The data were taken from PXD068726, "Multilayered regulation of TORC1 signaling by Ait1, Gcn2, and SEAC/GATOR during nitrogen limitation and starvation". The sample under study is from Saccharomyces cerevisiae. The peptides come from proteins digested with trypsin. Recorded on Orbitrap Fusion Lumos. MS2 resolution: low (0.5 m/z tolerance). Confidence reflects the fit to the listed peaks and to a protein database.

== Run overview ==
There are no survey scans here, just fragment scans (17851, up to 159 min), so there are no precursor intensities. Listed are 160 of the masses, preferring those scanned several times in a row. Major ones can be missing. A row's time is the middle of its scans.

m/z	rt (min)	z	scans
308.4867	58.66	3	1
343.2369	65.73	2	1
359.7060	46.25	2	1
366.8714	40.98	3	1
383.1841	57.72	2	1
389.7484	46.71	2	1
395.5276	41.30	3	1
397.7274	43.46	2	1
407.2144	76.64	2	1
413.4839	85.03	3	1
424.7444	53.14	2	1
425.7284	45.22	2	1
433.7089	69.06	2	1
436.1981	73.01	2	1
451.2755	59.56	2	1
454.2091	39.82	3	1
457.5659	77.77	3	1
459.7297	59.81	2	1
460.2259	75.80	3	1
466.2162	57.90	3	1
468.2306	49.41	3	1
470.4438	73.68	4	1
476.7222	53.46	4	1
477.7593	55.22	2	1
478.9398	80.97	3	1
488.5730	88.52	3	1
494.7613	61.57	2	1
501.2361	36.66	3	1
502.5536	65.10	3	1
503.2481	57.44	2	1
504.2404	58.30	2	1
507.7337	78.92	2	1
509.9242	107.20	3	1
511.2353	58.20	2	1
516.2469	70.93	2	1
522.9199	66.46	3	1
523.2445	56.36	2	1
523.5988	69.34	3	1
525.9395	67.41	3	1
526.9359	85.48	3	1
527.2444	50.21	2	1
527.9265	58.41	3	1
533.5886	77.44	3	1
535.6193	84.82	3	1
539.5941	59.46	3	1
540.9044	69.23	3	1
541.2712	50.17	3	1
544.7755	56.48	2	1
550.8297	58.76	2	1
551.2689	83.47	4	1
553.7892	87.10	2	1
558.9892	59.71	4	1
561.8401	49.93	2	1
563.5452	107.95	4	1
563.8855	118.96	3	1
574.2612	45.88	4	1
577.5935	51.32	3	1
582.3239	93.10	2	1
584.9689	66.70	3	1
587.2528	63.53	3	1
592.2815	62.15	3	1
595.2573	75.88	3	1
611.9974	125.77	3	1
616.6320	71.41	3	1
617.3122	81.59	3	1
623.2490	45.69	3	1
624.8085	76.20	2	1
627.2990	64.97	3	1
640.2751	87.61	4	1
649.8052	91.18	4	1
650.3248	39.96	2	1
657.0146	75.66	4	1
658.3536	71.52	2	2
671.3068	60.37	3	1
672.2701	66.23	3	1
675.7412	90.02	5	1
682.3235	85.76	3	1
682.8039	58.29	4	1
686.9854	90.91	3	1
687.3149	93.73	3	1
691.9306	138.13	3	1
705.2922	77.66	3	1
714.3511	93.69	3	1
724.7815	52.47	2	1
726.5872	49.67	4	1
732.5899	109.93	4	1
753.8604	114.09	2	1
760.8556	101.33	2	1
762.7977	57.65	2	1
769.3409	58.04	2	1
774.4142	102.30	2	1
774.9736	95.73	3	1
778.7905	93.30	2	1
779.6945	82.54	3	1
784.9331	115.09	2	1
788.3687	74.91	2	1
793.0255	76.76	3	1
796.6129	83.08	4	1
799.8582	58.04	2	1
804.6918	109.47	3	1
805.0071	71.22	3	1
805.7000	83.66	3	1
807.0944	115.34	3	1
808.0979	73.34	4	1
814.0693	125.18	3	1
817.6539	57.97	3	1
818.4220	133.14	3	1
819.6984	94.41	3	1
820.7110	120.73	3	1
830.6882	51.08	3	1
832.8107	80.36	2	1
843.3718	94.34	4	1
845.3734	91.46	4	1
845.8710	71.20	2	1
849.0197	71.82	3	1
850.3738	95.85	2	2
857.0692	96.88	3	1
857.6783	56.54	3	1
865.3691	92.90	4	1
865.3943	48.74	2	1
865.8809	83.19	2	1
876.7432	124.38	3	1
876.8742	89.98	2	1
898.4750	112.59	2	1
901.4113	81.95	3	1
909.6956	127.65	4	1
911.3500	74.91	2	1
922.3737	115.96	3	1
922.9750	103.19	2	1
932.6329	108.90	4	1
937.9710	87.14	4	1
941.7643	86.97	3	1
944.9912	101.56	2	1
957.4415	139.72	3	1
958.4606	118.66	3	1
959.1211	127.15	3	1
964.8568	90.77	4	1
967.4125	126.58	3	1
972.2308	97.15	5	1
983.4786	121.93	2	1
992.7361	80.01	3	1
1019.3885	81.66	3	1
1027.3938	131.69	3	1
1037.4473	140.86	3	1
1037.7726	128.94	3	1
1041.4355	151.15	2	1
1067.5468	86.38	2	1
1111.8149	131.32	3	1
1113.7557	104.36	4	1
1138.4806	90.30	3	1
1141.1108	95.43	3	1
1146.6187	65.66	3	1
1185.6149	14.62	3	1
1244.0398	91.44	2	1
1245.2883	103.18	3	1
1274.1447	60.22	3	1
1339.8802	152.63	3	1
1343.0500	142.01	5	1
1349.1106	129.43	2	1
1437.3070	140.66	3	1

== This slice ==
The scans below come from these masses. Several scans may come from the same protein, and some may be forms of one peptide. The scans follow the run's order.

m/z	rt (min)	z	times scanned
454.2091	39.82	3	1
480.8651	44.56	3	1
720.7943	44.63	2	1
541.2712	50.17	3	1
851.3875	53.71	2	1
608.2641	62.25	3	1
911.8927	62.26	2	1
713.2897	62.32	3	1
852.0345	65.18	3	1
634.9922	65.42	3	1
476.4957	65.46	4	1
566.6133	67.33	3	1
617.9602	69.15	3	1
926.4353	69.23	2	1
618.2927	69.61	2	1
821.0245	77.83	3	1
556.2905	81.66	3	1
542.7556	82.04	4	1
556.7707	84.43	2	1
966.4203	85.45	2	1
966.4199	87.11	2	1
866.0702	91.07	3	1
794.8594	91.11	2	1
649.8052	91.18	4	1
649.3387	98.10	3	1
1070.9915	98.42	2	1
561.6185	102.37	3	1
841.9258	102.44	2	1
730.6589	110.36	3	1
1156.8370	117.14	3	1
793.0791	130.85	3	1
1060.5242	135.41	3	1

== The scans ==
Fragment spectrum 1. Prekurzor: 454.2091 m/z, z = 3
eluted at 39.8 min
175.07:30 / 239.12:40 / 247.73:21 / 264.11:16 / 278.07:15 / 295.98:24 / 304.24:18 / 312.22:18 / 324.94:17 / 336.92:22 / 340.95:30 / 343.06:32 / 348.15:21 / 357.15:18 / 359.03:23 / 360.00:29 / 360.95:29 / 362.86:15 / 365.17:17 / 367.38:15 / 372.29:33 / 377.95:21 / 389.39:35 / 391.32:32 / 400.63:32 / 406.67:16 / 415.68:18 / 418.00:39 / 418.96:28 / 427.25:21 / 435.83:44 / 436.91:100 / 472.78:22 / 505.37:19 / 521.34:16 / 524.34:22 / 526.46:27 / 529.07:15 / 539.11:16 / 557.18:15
ID: ERSPS[Phospho]PTHVDR (prob. 40%); or ERS[Phospho]PSPTHVDR (prob. 40%)
The site of the modification is ambiguous.
Assignments (top candidate): 175.07 y1+, 362.86 y6++, 389.39 y3+, 526.46 y4+

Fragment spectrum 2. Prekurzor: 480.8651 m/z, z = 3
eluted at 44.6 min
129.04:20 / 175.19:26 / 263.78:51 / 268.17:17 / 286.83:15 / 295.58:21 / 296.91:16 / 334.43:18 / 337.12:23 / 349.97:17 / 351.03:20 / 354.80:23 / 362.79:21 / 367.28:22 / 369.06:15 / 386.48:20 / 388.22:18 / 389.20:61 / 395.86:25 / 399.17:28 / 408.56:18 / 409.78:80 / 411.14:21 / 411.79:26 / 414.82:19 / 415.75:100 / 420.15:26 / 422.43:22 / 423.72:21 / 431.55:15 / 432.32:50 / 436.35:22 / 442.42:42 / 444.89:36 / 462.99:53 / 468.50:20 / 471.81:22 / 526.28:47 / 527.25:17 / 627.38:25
ID: ERS[Phospho]PS[Phospho]PTHVDR (prob. 98%)
Assignments: 175.19 y1+, 263.78 y4++, 268.17 b2-H2O+, 362.79 y6++, 389.20 y3+, 526.28 y4+, 527.25 y4+ 13C, 627.38 y5+

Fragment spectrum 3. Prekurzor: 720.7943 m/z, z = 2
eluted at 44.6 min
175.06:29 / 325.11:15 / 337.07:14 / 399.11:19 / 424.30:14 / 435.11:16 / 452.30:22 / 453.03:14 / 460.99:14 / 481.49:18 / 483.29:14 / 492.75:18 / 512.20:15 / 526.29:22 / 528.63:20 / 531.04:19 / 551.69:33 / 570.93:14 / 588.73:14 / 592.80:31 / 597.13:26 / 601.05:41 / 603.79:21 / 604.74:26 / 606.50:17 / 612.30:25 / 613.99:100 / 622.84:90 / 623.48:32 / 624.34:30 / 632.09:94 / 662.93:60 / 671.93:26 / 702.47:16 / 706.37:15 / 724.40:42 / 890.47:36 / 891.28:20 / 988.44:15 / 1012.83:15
ID: ERS[Phospho]PS[Phospho]PTHVDR (prob. 95%)
Assignments: 175.06 y1+, 435.11 b3-H2O+, 452.30 b4-H3PO4+, 453.03 b3+, 526.29 y4+, 671.93 p-H3PO4++, 706.37 y6-H2O+, 724.40 y6+, 890.47 y8-H3PO4+, 988.44 y8+

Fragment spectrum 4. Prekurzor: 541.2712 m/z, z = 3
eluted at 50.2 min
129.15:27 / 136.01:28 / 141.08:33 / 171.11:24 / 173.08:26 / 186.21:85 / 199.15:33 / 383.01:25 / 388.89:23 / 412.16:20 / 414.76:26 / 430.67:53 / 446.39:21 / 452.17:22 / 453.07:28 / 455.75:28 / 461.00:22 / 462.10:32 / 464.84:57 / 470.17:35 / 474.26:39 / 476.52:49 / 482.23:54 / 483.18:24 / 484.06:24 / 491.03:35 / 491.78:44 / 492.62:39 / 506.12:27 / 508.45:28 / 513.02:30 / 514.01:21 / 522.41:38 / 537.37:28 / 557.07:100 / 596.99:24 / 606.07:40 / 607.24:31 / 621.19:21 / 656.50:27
ID: NVPTPS[Phospho]PSPKPQHR (prob. 50%); or NVPTPSPS[Phospho]PKPQHR (prob. 35%)
The site of the modification is ambiguous.
Assignments (top candidate): 186.21 a2+, 412.16 b4+, 430.67 b8++, 474.26 y8++, 508.45 y9-H3PO4++, 537.37 y4+, 557.07 y9++ or y10-H3PO4++, 606.07 y10++

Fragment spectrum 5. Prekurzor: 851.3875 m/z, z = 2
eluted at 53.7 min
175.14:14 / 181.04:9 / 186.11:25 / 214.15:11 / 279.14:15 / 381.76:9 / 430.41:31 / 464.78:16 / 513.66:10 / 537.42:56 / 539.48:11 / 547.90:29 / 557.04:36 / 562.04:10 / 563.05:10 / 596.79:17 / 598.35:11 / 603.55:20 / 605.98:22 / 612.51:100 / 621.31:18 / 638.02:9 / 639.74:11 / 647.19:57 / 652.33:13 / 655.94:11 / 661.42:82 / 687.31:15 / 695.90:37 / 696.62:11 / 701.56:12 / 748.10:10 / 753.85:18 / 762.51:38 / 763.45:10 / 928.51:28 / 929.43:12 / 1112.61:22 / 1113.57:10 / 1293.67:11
ID: NVPT[Phospho]PSPS[Phospho]PKPQHR (prob. 90%); or NVPTPS[Phospho]PS[Phospho]PKPQHR (prob. 5%)
The site of the modification is ambiguous.
Assignments (top candidate): 175.14 y1+, 186.11 a2+, 214.15 b2+, 464.78 y8-H3PO4++, 513.66 y8++, 537.42 y4+, 557.04 y10-H3PO4++, 605.98 y10++, 695.90 y12-H3PO4++ or b12++, 696.62 y11++, 762.51 y6+, 763.45 y6+ 13C, 928.51 y8-H3PO4+, 1112.61 y10-H3PO4+, 1293.67 y11-H3PO4+

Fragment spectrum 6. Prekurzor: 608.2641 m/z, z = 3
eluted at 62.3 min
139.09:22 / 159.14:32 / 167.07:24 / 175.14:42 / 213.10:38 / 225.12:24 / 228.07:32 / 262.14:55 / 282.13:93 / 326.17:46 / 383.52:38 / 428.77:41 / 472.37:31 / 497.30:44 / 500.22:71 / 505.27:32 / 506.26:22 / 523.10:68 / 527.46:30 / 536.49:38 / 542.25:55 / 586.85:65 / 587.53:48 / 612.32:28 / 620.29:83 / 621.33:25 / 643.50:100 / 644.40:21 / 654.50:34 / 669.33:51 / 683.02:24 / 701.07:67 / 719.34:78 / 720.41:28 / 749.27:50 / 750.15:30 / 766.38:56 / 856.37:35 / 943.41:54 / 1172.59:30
ID: TGS[Phospho]PDITQSHVDNESR (prob. 95%)
Assignments: 159.14 b2+, 175.14 y1+, 228.07 b3-H3PO4+, 262.14 y2+, 326.17 b3+, 428.77 y7++, 472.37 y8++, 500.22 y13+++, 505.27 y4+, 536.49 y9++, 586.85 y10++, 620.29 y5+, 621.33 y5+ 13C, 643.50 y11++, 701.07 y12++, 719.34 y6+, 720.41 y6+ 13C, 749.27 y13++, 856.37 y7+, 943.41 y8+, 1172.59 y10+

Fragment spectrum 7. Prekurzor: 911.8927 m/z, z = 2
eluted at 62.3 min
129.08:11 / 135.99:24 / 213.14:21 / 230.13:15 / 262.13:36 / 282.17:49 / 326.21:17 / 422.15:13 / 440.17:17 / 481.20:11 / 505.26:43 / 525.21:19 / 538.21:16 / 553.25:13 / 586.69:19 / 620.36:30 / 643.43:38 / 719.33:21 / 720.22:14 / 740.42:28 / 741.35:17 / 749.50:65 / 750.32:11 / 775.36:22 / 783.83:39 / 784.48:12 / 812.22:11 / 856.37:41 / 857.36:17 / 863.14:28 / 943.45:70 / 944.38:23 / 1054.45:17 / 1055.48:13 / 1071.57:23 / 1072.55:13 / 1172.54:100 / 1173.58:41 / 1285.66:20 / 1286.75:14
Same neutral mass as scan 6, at another charge and at about the same time. Recurring here: that scan's y5+, y6+, y7+, y8+, y10+, y10++, y11++ and y13++.
ID: TGS[Phospho]PDITQSHVDNESR (prob. 98%)
Assignments: 262.13 y2+, 326.21 b3+, 440.17 b5-H3PO4+, 505.26 y4+, 538.21 b5+, 553.25 b6-H3PO4+, 586.69 y10++, 620.36 y5+, 643.43 y11++, 719.33 y6+, 740.42 y13-H2O++, 749.50 y13++, 783.83 y14-H3PO4++, 856.37 y7+, 857.36 y7+ 13C, 863.14 p-H3PO4++, 943.45 y8+, 944.38 y8+ 13C, 1054.45 y9-NH3+, 1055.48 y9-NH3+ 13C, 1071.57 y9+, 1072.55 y9+ 13C, 1172.54 y10+, 1173.58 y10+ 13C, 1285.66 y11+, 1286.75 y11+ 13C

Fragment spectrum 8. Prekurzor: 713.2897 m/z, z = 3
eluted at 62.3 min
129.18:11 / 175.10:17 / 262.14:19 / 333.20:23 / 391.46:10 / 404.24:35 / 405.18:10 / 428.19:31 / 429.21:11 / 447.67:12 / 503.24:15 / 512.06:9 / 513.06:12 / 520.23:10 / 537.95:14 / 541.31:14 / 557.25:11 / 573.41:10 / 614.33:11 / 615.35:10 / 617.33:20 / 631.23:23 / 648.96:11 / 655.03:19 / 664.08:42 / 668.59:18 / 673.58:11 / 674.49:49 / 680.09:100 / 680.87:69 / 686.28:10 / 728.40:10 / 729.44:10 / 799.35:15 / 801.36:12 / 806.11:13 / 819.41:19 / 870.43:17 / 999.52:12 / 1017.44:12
ID: unidentified

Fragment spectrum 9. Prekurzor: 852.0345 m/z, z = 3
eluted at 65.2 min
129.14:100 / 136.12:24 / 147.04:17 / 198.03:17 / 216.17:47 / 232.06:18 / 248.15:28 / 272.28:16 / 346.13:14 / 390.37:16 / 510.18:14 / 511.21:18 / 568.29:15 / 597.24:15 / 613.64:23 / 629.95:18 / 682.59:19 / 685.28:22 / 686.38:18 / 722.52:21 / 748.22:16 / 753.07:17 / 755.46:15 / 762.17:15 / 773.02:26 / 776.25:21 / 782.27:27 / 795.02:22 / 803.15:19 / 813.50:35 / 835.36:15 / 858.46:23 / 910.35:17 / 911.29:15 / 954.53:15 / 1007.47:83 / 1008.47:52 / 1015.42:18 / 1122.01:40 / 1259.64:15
ID: SKTES[Phospho]EVYYENHPQSYYHGR (prob. 30%); or SKT[Phospho]ESEVYYENHPQSYYHGR (prob. 30%); or SKTESEVY[Phospho]YENHPQSYYHGR (prob. 15%); or S[Phospho]KTESEVYYENHPQSYYHGR (prob. 10%)
The site of the modification is ambiguous.
Assignments (top candidate): 136.12 imm. Y, 198.03 b2-H2O+, 216.17 b2+, 232.06 y2+, 629.95 y10++, 685.28 y11-H2O++, 776.25 y12++, 782.27 y6+, 910.35 y7+, 1007.47 y8+, 1008.47 y8+ 13C

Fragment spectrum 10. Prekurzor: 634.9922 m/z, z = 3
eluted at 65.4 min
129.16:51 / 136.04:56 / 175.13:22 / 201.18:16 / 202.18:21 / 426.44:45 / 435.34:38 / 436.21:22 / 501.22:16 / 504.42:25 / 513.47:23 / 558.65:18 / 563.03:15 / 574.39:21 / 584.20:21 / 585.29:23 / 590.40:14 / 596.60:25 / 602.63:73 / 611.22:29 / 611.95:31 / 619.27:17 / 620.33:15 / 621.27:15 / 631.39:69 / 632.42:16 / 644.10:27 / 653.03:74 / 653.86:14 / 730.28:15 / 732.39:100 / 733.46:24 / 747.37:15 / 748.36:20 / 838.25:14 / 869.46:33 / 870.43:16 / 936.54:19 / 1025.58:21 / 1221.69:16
ID: LDGSKT[Phospho]PVGVHTGSALQR (prob. 85%); or LDGS[Phospho]KTPVGVHTGSALQR (prob. 15%)
The site of the modification is ambiguous.
Assignments (top candidate): 175.13 y1+, 201.18 a2+, 435.34 y8++, 501.22 b5+, 504.42 y10-H2O++, 513.47 y10++, 563.03 y11++, 574.39 y5+, 602.63 p-H3PO4+++, 611.22 y12++, 631.39 y6+, 632.42 y6+ 13C, 653.03 y13-H3PO4++, 732.39 y7+, 733.46 y7+ 13C, 838.25 y16++, 869.46 y8+, 870.43 y8+ 13C, 936.54 b10-H3PO4+, 1025.58 y10+, 1221.69 y12+

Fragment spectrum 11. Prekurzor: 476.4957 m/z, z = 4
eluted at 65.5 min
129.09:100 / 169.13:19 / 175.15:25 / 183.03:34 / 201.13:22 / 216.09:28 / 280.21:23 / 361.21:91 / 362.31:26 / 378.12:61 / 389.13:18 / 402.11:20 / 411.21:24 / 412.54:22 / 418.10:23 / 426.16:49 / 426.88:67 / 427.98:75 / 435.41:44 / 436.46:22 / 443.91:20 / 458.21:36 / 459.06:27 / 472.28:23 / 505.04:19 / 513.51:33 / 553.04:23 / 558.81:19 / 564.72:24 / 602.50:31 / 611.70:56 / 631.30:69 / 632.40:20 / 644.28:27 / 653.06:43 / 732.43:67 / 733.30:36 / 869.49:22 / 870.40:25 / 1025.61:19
The same neutral mass as scan 10, at another charge and at about the same time. Shared peaks include that scan's y1+, y6+, y7+, y8+, y8++, y10+, y10++ and y12++.
ID: LDGSKT[Phospho]PVGVHTGSALQR (prob. 80%); or LDGS[Phospho]KTPVGVHTGSALQR (prob. 20%)
The site of the modification is ambiguous.
Assignments (top candidate): 175.15 y1+, 201.13 a2+, 435.41 y8++, 443.91 b13+++, 472.28 p-H2O++++, 513.51 y10++, 611.70 y12++, 631.30 y6+, 632.40 y6+ 13C, 653.06 y13-H3PO4++, 732.43 y7+, 733.30 y7+ 13C, 869.49 y8+, 1025.61 y10+

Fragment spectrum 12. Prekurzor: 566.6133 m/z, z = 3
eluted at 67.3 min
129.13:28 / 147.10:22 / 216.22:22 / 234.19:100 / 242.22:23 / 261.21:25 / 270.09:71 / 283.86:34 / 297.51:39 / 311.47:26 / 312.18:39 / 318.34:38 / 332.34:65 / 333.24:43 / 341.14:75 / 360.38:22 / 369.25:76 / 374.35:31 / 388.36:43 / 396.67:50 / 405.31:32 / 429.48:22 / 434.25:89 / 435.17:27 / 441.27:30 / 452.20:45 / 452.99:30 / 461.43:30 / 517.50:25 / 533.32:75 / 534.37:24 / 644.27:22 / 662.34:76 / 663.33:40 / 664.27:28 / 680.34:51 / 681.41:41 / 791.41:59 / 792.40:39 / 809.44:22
ID: RIVT[Phospho]NNEEEVTVSK (prob. 99%)
Assignments: 129.13 a1+ or y1-H2O+, 147.10 y1+, 216.22 y2-H2O+, 234.19 y2+, 242.22 a2+, 270.09 b2+, 283.86 b5-H3PO4++, 333.24 y3+, 369.25 b3+, 396.67 y7++, 405.31 b7-H3PO4++, 434.25 y4+, 435.17 y4+ 13C, 517.50 y9++, 533.32 y5+, 644.27 y6-H2O+, 662.34 y6+, 663.33 y6+ 13C, 680.34 b6-H3PO4+, 791.41 y7+, 792.40 y7+ 13C, 809.44 b7-H3PO4+

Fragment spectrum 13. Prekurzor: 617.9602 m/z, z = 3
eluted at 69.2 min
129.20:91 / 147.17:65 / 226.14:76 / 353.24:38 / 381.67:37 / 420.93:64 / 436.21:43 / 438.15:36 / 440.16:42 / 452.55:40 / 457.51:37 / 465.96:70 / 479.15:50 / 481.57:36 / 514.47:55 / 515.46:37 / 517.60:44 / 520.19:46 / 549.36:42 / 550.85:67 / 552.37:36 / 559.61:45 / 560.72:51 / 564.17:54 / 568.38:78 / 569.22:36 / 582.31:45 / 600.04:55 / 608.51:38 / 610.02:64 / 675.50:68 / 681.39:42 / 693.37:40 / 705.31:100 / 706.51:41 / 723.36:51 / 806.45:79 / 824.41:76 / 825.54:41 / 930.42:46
ID: IGGTHSGLTPQS[Phospho]SISSDK (prob. 45%); or IGGTHSGLTPQSS[Phospho]ISSDK (prob. 35%)
The site of the modification is ambiguous.
Assignments (top candidate): 147.17 y1+, 436.21 y4+, 549.36 y5+, 705.31 y7-H3PO4+ or b8-H2O+, 723.36 b8+, 824.41 b9+, 825.54 b9+ 13C

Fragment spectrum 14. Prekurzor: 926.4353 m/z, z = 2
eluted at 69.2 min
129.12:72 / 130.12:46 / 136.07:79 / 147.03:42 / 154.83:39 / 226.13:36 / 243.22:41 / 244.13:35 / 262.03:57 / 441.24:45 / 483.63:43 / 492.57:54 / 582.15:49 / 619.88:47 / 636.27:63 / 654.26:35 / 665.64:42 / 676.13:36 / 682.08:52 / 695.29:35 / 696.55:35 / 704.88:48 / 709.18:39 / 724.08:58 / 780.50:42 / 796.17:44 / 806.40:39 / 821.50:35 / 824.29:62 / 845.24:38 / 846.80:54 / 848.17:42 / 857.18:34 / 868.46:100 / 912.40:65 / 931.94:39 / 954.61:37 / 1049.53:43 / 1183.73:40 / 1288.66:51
ID: IGGTHS[Phospho]GLTPQSSISSDK (prob. 45%); or IGGT[Phospho]HSGLTPQSSISSDK (prob. 15%); or IGGTHSGLTPQS[Phospho]SISSDK (prob. 10%); or IGGTHSGLTPQSSISS[Phospho]DK (prob. 5%)
The site of the modification is ambiguous.
Assignments (top candidate): 129.12 y1-H2O+, 147.03 y1+, 262.03 y2+, 636.27 y6+, 806.40 b9-H3PO4+, 1049.53 y10+, 1288.66 y13-H3PO4+

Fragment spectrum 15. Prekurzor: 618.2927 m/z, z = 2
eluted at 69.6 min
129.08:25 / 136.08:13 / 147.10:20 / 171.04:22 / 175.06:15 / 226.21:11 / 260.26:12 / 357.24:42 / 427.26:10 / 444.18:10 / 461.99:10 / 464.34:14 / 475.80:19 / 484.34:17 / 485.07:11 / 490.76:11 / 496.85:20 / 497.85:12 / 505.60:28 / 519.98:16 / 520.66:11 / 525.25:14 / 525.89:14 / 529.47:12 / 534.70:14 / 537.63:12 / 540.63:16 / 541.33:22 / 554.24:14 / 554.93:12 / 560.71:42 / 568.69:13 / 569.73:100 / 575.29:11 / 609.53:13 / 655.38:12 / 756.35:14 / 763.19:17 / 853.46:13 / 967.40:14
ID: ST[Phospho]PNTNPSPLK (prob. 70%); or S[Phospho]TPNTNPSPLK (prob. 25%)
The site of the modification is ambiguous.
Assignments (top candidate): 129.08 y1-H2O+, 147.10 y1+, 171.04 b2-H3PO4+, 260.26 y2+, 357.24 y3+, 427.26 y4-NH3+, 444.18 y4+, 484.34 y9++, 525.89 y10-H3PO4++, 541.33 y5+, 569.73 p-H3PO4++, 609.53 p-H2O++, 655.38 y6+, 756.35 y7+, 853.46 y8-NH3+, 967.40 y9+

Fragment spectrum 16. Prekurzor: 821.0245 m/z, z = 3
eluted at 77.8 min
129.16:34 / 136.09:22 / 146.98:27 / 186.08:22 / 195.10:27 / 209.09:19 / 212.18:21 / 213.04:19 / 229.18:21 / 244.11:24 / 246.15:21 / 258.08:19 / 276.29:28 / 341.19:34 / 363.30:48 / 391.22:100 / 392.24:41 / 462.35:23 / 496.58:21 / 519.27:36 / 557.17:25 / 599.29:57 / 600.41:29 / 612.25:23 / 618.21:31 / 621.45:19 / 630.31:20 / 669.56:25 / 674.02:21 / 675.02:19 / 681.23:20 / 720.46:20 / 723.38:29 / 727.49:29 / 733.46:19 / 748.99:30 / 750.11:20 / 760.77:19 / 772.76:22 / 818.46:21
ID: HAPPPVPNETDNDS[Phospho]QYVQDEK with an M+1 precursor (prob. 55%); or HAPPPVPNET[Phospho]DNDSQYVQDEK with an M+1 precursor (prob. 20%); or HAPPPVPNETDNDSQY[Phospho]VQDEK with an M+1 precursor (prob. 10%)
The site of the modification is ambiguous.
Assignments (top candidate): 129.16 y1-H2O+, 136.09 imm. Y, 146.98 y1+, 209.09 b2+, 258.08 y2-H2O+, 276.29 y2+, 391.22 y3+, 519.27 y4+, 599.29 b6+, 600.41 b6+ 13C, 618.21 y5+, 727.49 b14-H3PO4++

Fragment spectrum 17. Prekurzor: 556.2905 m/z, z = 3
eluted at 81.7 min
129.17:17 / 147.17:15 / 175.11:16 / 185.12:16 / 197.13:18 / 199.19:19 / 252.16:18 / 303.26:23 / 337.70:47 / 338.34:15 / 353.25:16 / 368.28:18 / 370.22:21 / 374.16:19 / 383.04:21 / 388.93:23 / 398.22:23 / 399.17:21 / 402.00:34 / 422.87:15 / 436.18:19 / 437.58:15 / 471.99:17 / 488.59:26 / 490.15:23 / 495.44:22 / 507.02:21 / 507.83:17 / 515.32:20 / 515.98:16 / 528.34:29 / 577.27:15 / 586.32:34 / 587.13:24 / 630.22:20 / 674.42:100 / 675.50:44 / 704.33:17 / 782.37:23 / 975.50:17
ID: SNT[Phospho]IPVTSIPSTNKK (prob. 65%); or S[Phospho]NTIPVTSIPSTNKK (prob. 35%)
The site of the modification is ambiguous.
Assignments (top candidate): 147.17 y1+, 337.70 y6++, 383.04 b3+, 398.22 b4-H3PO4+, 437.58 y8++, 490.15 y4+, 577.27 y5+, 586.32 y11++, 674.42 y6+, 675.50 y6+ 13C, 782.37 b8-H3PO4+, 975.50 y9+

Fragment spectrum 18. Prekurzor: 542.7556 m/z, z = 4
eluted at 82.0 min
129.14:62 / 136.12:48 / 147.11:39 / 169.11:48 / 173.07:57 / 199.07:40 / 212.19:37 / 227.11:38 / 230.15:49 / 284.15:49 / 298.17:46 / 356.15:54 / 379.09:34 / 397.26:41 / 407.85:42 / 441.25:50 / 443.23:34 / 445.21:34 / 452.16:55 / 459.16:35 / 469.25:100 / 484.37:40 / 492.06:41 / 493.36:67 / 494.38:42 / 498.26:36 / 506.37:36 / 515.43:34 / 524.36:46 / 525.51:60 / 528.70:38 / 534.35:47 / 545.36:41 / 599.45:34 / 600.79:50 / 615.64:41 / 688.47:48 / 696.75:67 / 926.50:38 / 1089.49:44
ID: TQGS[Phospho]LPEASQYYQHTLHK (prob. 80%); or T[Phospho]QGSLPEASQYYQHTLHK (prob. 15%)
The site of the modification is ambiguous.
Assignments (top candidate): 129.14 y1-H2O+, 136.12 imm. Y, 147.11 y1+, 230.15 b2+, 284.15 y2+, 356.15 b4-H3PO4+, 397.26 y3+, 469.25 b5-H3PO4+, 498.26 y4+, 688.47 y11++, 926.50 y7+, 1089.49 y8+

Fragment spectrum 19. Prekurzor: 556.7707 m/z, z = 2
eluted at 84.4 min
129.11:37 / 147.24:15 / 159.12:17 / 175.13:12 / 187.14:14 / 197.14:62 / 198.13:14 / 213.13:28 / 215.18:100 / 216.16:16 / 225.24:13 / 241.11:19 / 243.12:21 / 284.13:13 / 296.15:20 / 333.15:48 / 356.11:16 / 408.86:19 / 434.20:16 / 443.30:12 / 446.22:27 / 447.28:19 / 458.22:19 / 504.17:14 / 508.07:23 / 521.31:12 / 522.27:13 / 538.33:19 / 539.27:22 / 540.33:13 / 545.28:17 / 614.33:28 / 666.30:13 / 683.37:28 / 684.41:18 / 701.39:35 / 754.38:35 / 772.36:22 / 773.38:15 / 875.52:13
ID: EIASS[Phospho]VIGEK (prob. 55%); or EIAS[Phospho]SVIGEK (prob. 45%)
The site of the modification is ambiguous.
Assignments (top candidate): 129.11 y1-H2O+, 147.24 y1+, 215.18 a2+, 225.24 b2-H2O+, 243.12 b2+, 296.15 b3-H2O+, 333.15 y3+, 446.22 y4+, 508.07 p-H3PO4++, 545.28 y5+, 614.33 y6-H3PO4+, 701.39 y7-H3PO4+, 772.36 y8-H3PO4+

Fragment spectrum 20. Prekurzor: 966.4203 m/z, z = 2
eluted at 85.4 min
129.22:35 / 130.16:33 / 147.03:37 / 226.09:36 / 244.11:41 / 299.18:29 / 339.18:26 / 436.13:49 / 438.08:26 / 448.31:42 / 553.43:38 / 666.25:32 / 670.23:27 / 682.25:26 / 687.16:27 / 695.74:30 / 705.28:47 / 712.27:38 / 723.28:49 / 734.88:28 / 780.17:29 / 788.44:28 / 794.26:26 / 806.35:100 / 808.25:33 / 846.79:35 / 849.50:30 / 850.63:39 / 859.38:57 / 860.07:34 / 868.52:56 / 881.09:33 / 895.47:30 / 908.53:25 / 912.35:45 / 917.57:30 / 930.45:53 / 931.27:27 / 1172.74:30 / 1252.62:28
ID: IGGTHSGLT[Phospho]PQSS[Phospho]ISSDK (prob. 45%); or IGGTHSGLT[Phospho]PQS[Phospho]SISSDK (prob. 30%); or IGGTHSGLT[Phospho]PQSSIS[Phospho]SDK (prob. 5%)
The site of the modification is ambiguous.
Assignments (top candidate): 147.03 y1+, 436.13 y4+, 438.08 a5+, 448.31 b5-H2O+, 553.43 b6+, 705.28 y7-H3PO4+ or b8-H2O+, 723.28 b8+, 806.35 b9-H3PO4+, 917.57 p-H3PO4++, 930.45 y9-H3PO4+

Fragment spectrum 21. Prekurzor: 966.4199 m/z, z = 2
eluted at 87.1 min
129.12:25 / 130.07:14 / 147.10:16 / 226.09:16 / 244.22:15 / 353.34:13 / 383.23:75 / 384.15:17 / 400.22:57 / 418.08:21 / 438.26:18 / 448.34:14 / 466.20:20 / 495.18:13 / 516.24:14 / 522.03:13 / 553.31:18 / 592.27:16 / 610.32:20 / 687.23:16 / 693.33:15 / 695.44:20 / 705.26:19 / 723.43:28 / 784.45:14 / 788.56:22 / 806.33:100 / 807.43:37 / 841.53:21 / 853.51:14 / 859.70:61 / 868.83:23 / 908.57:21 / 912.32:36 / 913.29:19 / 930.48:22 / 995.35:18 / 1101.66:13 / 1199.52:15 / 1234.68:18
ID: IGGTHSGLT[Phospho]PQSSIS[Phospho]SDK (prob. 40%); or IGGTHSGLT[Phospho]PQSSISS[Phospho]DK (prob. 30%); or IGGTHSGLT[Phospho]PQSS[Phospho]ISSDK (prob. 10%)
The site of the modification is ambiguous.
Assignments (top candidate): 129.12 y1-H2O+, 147.10 y1+, 244.22 y2-H2O+, 418.08 y4-H3PO4+, 438.26 a5+, 448.34 b5-H2O+, 466.20 b5+, 516.24 y4+, 553.31 b6+, 592.27 b7-H2O+, 610.32 b7+, 695.44 a8+, 705.26 y7-H3PO4+ or b8-H2O+, 723.43 b8+, 806.33 b9-H3PO4+, 807.43 b9-H3PO4+ 13C, 930.48 y9-H3PO4+, 1199.52 b12-NH3+

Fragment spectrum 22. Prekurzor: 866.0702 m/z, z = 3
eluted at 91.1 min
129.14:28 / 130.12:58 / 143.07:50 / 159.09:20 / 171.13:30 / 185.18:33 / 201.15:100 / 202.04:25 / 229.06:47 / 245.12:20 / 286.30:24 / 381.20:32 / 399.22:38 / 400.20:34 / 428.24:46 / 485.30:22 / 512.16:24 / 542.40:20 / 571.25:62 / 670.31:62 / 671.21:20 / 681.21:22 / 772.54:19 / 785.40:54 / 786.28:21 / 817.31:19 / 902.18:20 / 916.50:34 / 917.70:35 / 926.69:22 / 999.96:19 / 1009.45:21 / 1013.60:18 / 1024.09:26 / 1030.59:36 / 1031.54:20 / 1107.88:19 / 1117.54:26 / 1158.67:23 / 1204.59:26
ID: DLSTLVHSSS[Phospho]PSTSSNMDVGNPRK (prob. 30%); or DLS[Phospho]TLVHSSSPSTSSNMDVGNPRK (prob. 15%); or DLSTLVHS[Phospho]SSPSTSSNMDVGNPRK (prob. 10%); or DLST[Phospho]LVHSSSPSTSSNMDVGNPRK (prob. 10%)
The site of the modification is ambiguous.
Assignments (top candidate): 129.14 y1-H2O+, 201.15 a2+, 229.06 b2+, 286.30 y5++ or y2-NH3+, 399.22 b4-H2O+, 512.16 b5-H2O+, 571.25 y5+, 670.31 y6+, 671.21 y6+ 13C, 785.40 y7+, 786.28 y7+ 13C, 916.50 y8+, 1009.45 b10-H3PO4+, 1013.60 b19++, 1030.59 y9+, 1031.54 y9+ 13C, 1117.54 y10+, 1204.59 y11+ or b11+

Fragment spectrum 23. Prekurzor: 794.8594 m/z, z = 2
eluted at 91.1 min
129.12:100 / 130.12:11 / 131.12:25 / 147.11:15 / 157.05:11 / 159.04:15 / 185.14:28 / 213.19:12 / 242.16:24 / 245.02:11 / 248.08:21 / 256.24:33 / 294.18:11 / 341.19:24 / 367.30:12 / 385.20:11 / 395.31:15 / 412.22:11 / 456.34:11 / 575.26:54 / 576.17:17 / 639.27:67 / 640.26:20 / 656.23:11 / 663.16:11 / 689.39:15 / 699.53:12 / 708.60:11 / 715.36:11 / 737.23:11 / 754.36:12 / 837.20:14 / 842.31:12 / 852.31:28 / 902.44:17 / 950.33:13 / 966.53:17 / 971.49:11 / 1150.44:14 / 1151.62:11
ID: IKVDS[Phospho]PDDPFM[Oxidation]TK (prob. 99%)
Assignments: 129.12 y1-H2O+, 147.11 y1+, 242.16 b2+, 248.08 y2+, 341.19 b3+, 395.31 y3+, 456.34 b4+, 639.27 y5+, 640.26 y5+ 13C, 689.39 y12-H3PO4++, 737.23 y6-NH3+ or b7-H3PO4+, 754.36 y6+, 852.31 b8-H3PO4+ or y7-NH3+, 950.33 b8+, 966.53 y8+, 1150.44 y10-H3PO4+, 1151.62 y10-H3PO4+ 13C

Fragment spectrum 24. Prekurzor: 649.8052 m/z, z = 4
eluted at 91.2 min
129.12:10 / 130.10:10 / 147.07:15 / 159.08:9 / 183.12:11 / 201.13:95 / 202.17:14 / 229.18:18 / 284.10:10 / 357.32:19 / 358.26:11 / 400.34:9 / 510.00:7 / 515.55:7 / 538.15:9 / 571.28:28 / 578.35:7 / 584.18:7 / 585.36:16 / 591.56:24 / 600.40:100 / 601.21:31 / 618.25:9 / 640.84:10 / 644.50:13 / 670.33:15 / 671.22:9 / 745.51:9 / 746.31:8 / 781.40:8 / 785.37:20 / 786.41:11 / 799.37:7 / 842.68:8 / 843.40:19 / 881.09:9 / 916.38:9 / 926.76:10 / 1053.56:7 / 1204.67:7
ID: DLSTLVHSSS[Phospho]PSTSSNMDVGNPRK (prob. 45%); or DLSTLVHSS[Phospho]SPSTSSNMDVGNPRK (prob. 10%); or DLSTLVHS[Phospho]SSPSTSSNMDVGNPRK (prob. 10%); or DLS[Phospho]TLVHSSSPSTSSNMDVGNPRK (prob. 5%)
The site of the modification is ambiguous.
Assignments (top candidate): 129.12 y1-H2O+, 147.07 y1+, 201.13 a2+, 229.18 b2+, 400.34 y3+, 515.55 y9++, 571.28 y5+, 578.35 y17-H3PO4+++, 644.50 y12-H2O++, 670.33 y6+, 671.22 y6+ 13C, 745.51 y14++, 785.37 y7+, 786.41 y7+ 13C, 916.38 y8+

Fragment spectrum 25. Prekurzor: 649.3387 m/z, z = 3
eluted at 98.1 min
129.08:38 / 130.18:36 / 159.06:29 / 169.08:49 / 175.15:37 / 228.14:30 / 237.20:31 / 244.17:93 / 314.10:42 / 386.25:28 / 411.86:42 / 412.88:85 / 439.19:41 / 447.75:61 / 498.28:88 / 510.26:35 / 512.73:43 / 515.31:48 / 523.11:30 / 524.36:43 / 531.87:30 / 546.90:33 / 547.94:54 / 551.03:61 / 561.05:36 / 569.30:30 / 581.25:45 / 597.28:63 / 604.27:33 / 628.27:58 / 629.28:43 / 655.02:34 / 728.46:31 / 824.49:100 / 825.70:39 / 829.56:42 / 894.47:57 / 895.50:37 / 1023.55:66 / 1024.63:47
ID: NRVQVLS[Phospho]DEPVIEAAPK with an M+1 precursor (prob. 99%)
Assignments: 129.08 y1-H2O+, 244.17 y2+, 386.25 y4+, 412.88 y8++, 439.19 b7++, 447.75 b8-H3PO4++, 498.28 b4+, 515.31 y5+, 561.05 b10-H3PO4++ or b9++, 569.30 y11-H3PO4++ or a5+, 597.28 b5+, 628.27 y6+, 824.49 y8+, 894.47 b8-H3PO4+, 895.50 b8-H3PO4+ 13C, 1023.55 b9-H3PO4+, 1024.63 b9-H3PO4+ 13C

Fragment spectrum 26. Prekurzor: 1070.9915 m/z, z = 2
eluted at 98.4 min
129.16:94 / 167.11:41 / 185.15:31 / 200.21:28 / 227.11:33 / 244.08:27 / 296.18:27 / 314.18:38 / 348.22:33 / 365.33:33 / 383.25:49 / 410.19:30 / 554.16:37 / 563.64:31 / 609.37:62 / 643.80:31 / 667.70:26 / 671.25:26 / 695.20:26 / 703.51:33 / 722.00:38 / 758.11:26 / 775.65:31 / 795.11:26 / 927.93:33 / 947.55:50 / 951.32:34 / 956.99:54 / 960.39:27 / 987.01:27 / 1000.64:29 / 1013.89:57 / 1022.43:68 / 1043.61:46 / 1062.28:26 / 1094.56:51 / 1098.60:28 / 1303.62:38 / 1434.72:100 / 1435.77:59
ID: AKNS[Phospho]PEPNEFLRDQSTDI (prob. 90%)
Assignments: 200.21 b2+, 296.18 b3-H2O+, 314.18 b3+, 348.22 y3+, 383.25 b4-H3PO4+, 609.37 b6-H3PO4+, 947.55 y8+, 1022.43 p-H3PO4++, 1062.28 p-H2O++, 1094.56 y9+, 1434.72 y12+, 1435.77 y12+ 13C

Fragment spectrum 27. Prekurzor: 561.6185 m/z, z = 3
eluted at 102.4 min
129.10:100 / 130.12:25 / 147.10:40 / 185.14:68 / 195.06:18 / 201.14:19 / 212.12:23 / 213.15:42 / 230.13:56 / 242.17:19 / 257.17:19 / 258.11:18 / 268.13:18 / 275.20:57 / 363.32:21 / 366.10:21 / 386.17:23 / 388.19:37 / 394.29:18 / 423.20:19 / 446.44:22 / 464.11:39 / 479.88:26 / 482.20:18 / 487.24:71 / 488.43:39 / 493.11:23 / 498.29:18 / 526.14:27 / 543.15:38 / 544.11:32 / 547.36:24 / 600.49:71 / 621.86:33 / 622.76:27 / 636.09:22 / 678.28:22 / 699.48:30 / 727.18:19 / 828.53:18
ID: DNLS[Phospho]DTEEVIVIKK (prob. 60%); or DNLSDT[Phospho]EEVIVIKK (prob. 40%)
The site of the modification is ambiguous.
Assignments (top candidate): 129.10 y1-H2O+, 147.10 y1+, 212.12 b2-H2O+, 230.13 b2+, 257.17 y2-H2O+, 275.20 y2+, 388.19 y3+, 482.20 a4+, 487.24 y4+, 600.49 y5+, 621.86 y11-H3PO4++, 699.48 y6+, 727.18 y12++, 828.53 y7+

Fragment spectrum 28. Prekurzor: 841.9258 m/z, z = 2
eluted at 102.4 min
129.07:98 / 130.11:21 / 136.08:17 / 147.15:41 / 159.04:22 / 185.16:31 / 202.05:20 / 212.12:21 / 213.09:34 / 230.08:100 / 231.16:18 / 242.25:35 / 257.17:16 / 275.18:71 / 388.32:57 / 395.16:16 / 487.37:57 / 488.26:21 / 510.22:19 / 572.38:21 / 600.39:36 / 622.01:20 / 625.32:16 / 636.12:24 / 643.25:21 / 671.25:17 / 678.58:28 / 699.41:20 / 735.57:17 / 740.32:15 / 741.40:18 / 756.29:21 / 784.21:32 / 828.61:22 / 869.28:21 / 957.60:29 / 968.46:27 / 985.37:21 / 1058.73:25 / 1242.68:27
ID: DNLS[Phospho]DTEEVIVIKK (prob. 98%)
Assignments: 129.07 y1-H2O+, 147.15 y1+, 202.05 a2+, 212.12 b2-H2O+, 213.09 b2-NH3+, 230.08 b2+, 257.17 y2-H2O+, 275.18 y2+, 388.32 y3+, 487.37 y4+, 488.26 y4+ 13C, 510.22 b4+, 600.39 y5+, 622.01 y11-H3PO4++, 625.32 b5+, 678.58 y12-H3PO4++, 699.41 y6+, 735.57 y13-H3PO4++, 784.21 y13++, 828.61 y7+, 957.60 y8+, 985.37 b9-H3PO4+, 1058.73 y9+, 1242.68 y11-H3PO4+

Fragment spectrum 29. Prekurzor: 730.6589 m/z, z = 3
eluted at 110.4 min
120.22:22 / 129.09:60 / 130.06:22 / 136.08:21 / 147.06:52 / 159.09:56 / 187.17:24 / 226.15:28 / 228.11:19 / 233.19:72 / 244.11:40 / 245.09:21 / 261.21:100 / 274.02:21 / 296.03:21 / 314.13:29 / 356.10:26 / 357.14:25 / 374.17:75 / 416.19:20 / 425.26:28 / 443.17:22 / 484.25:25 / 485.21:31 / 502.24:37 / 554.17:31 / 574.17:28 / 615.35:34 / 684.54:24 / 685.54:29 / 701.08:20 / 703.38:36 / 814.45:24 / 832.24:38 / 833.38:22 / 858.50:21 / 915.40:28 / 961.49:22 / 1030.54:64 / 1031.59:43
ID: no reliable match

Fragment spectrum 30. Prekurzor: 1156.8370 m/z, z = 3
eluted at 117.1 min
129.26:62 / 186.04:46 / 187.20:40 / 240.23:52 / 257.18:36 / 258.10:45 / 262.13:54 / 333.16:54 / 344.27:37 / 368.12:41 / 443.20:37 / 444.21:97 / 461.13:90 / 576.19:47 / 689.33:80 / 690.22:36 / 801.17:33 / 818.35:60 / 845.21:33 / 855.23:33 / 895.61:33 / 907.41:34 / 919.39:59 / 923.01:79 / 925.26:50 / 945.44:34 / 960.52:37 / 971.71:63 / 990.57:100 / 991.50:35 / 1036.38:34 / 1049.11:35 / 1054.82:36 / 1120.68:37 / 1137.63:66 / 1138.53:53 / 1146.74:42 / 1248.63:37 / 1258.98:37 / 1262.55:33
ID: unassigned

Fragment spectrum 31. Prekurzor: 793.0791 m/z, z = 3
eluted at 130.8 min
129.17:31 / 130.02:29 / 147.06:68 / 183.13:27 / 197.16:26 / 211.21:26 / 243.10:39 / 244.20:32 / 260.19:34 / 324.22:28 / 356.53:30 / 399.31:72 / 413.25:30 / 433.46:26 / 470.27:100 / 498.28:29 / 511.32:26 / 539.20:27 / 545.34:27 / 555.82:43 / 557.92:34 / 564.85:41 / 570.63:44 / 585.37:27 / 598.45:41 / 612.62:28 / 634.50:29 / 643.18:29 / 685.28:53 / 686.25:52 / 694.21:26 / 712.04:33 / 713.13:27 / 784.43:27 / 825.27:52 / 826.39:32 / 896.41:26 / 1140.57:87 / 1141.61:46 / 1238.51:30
ID: [Acetyl]-SREDLS[Phospho]IAEDLNQVSKPLLK (prob. 85%); or [Acetyl]-S[Phospho]REDLSIAEDLNQVSKPLLK (prob. 15%)
The site of the modification is ambiguous.
Assignments (top candidate): 147.06 y1+, 243.10 y2-NH3+, 260.19 y2+, 470.27 y4+, 570.63 y10++ or b10-H3PO4++, 598.45 y5+, 643.18 b5+, 685.28 y6+, 784.43 y7+ or y14++, 896.41 b8-H3PO4+, 1238.51 b10+

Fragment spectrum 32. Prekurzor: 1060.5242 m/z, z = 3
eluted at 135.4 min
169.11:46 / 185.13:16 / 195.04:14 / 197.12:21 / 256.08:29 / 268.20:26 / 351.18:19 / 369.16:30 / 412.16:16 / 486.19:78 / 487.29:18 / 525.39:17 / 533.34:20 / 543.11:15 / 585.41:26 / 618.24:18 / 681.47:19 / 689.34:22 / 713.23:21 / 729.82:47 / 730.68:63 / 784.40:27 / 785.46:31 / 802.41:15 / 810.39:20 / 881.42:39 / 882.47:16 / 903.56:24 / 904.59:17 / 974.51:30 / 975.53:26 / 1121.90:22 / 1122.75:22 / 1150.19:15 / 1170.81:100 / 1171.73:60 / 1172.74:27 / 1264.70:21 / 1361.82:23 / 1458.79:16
ID: TATISAES[Phospho]PPPLQYNAPPSYNDTVVPLTR (prob. 50%); or TATIS[Phospho]AESPPPLQYNAPPSYNDTVVPLTR (prob. 15%); or T[Phospho]ATISAESPPPLQYNAPPSYNDTVVPLTR (prob. 10%); or TAT[Phospho]ISAESPPPLQYNAPPSYNDTVVPLTR (prob. 10%)
The site of the modification is ambiguous.
Assignments (top candidate): 195.04 y3++, 256.08 b3-H2O+, 369.16 b4-H2O+, 486.19 y4+, 487.29 y4+ 13C, 585.41 y5+, 681.47 y12++, 729.82 y13++, 785.46 y7+, 1121.90 y20++, 1264.70 y11+, 1361.82 y12+, 1458.79 y13+

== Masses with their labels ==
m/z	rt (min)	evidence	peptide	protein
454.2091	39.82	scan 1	ERSPS[Phospho]PTHVDR (only a guess)	MHP1, if the peptide is right
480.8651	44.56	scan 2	ERS[Phospho]PS[Phospho]PTHVDR	MHP1
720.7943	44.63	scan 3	ERS[Phospho]PS[Phospho]PTHVDR	MHP1
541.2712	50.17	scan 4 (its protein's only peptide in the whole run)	NVPTPS[Phospho]PSPKPQHR (site uncertain)	ELO2 (rests on one peptide)
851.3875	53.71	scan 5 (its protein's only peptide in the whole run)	NVPT[Phospho]PSPS[Phospho]PKPQHR (site uncertain)	ELO2 (rests on one peptide)
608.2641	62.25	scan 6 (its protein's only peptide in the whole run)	TGS[Phospho]PDITQSHVDNESR	MRE11 (rests on one peptide)
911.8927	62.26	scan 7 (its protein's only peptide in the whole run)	TGS[Phospho]PDITQSHVDNESR	MRE11 (rests on one peptide)
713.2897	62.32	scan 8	not assigned	-
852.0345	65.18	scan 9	SKTES[Phospho]EVYYENHPQSYYHGR (site uncertain)	MHP1
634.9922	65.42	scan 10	LDGSKT[Phospho]PVGVHTGSALQR (site uncertain)	OSH2
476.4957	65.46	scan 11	LDGSKT[Phospho]PVGVHTGSALQR (site uncertain)	OSH2
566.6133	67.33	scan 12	RIVT[Phospho]NNEEEVTVSK	MHP1
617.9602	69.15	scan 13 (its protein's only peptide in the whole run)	IGGTHSGLTPQS[Phospho]SISSDK (site uncertain)	YMR196W (rests on one peptide)
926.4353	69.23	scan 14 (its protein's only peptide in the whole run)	IGGTHS[Phospho]GLTPQSSISSDK (only a guess)	YMR196W, if the peptide is right (rests on one peptide)
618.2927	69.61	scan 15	ST[Phospho]PNTNPSPLK (site uncertain)	GAL11
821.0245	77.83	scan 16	HAPPPVPNETDNDS[Phospho]QYVQDEK with an M+1 precursor (site uncertain)	OSH2
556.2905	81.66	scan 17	SNT[Phospho]IPVTSIPSTNKK (site uncertain)	GAL11
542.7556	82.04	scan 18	TQGS[Phospho]LPEASQYYQHTLHK (site uncertain)	OSH2
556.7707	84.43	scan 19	EIASS[Phospho]VIGEK (site uncertain)	OSH2
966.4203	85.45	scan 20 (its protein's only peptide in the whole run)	IGGTHSGLT[Phospho]PQSS[Phospho]ISSDK (site uncertain)	YMR196W (rests on one peptide)
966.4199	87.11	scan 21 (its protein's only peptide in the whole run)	IGGTHSGLT[Phospho]PQSSIS[Phospho]SDK (only a guess)	YMR196W, if the peptide is right (rests on one peptide)
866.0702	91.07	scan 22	DLSTLVHSSS[Phospho]PSTSSNMDVGNPRK (only a guess)	GAL11, if the peptide is right
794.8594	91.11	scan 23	IKVDS[Phospho]PDDPFM[Oxidation]TK	GAL11
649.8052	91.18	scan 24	DLSTLVHSSS[Phospho]PSTSSNMDVGNPRK (only a guess)	GAL11, if the peptide is right
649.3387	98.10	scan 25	NRVQVLS[Phospho]DEPVIEAAPK with an M+1 precursor	APL5
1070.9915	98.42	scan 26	AKNS[Phospho]PEPNEFLRDQSTDI	APL5
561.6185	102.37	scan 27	DNLS[Phospho]DTEEVIVIKK (site uncertain)	APL5
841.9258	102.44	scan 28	DNLS[Phospho]DTEEVIVIKK	APL5
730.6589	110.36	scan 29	not assigned	-
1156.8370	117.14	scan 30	not assigned	-
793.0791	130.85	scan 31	[Acetyl]-SREDLS[Phospho]IAEDLNQVSKPLLK (site uncertain)	OSH2
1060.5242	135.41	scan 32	TATISAES[Phospho]PPPLQYNAPPSYNDTVVPLTR (site uncertain)	MHP1

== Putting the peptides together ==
- Scans 2, 3, 9, 12 and 32: 4 peptides of MAP-homologous protein 1 (MHP1, P43638). These scans cover residues 172-182, 191-239 and 574-587 of its 1398 residues. Scan 1 may belong here too.
- Scans 10, 11, 16, 18, 19 and 31: 5 peptides of Oxysterol-binding protein homolog 2 (OSH2, Q12451). These scans cover residues 2-21, 419-436, 483-500, 774-794 and 844-853 of its 1283 residues.
- Scans 15, 17 and 23: 3 peptides of Mediator of RNA polymerase II transcription subunit 15 (GAL11, P19659). These scans cover residues 767-781, 803-813 and 1030-1042 of its 1081 residues. Scans 22 and 24 may belong here too.
- Scans 25, 26, 27 and 28: 3 peptides of AP-3 complex subunit delta (APL5, Q08951). These scans cover residues 792-808, 885-898 and 915-932 of its 932 residues.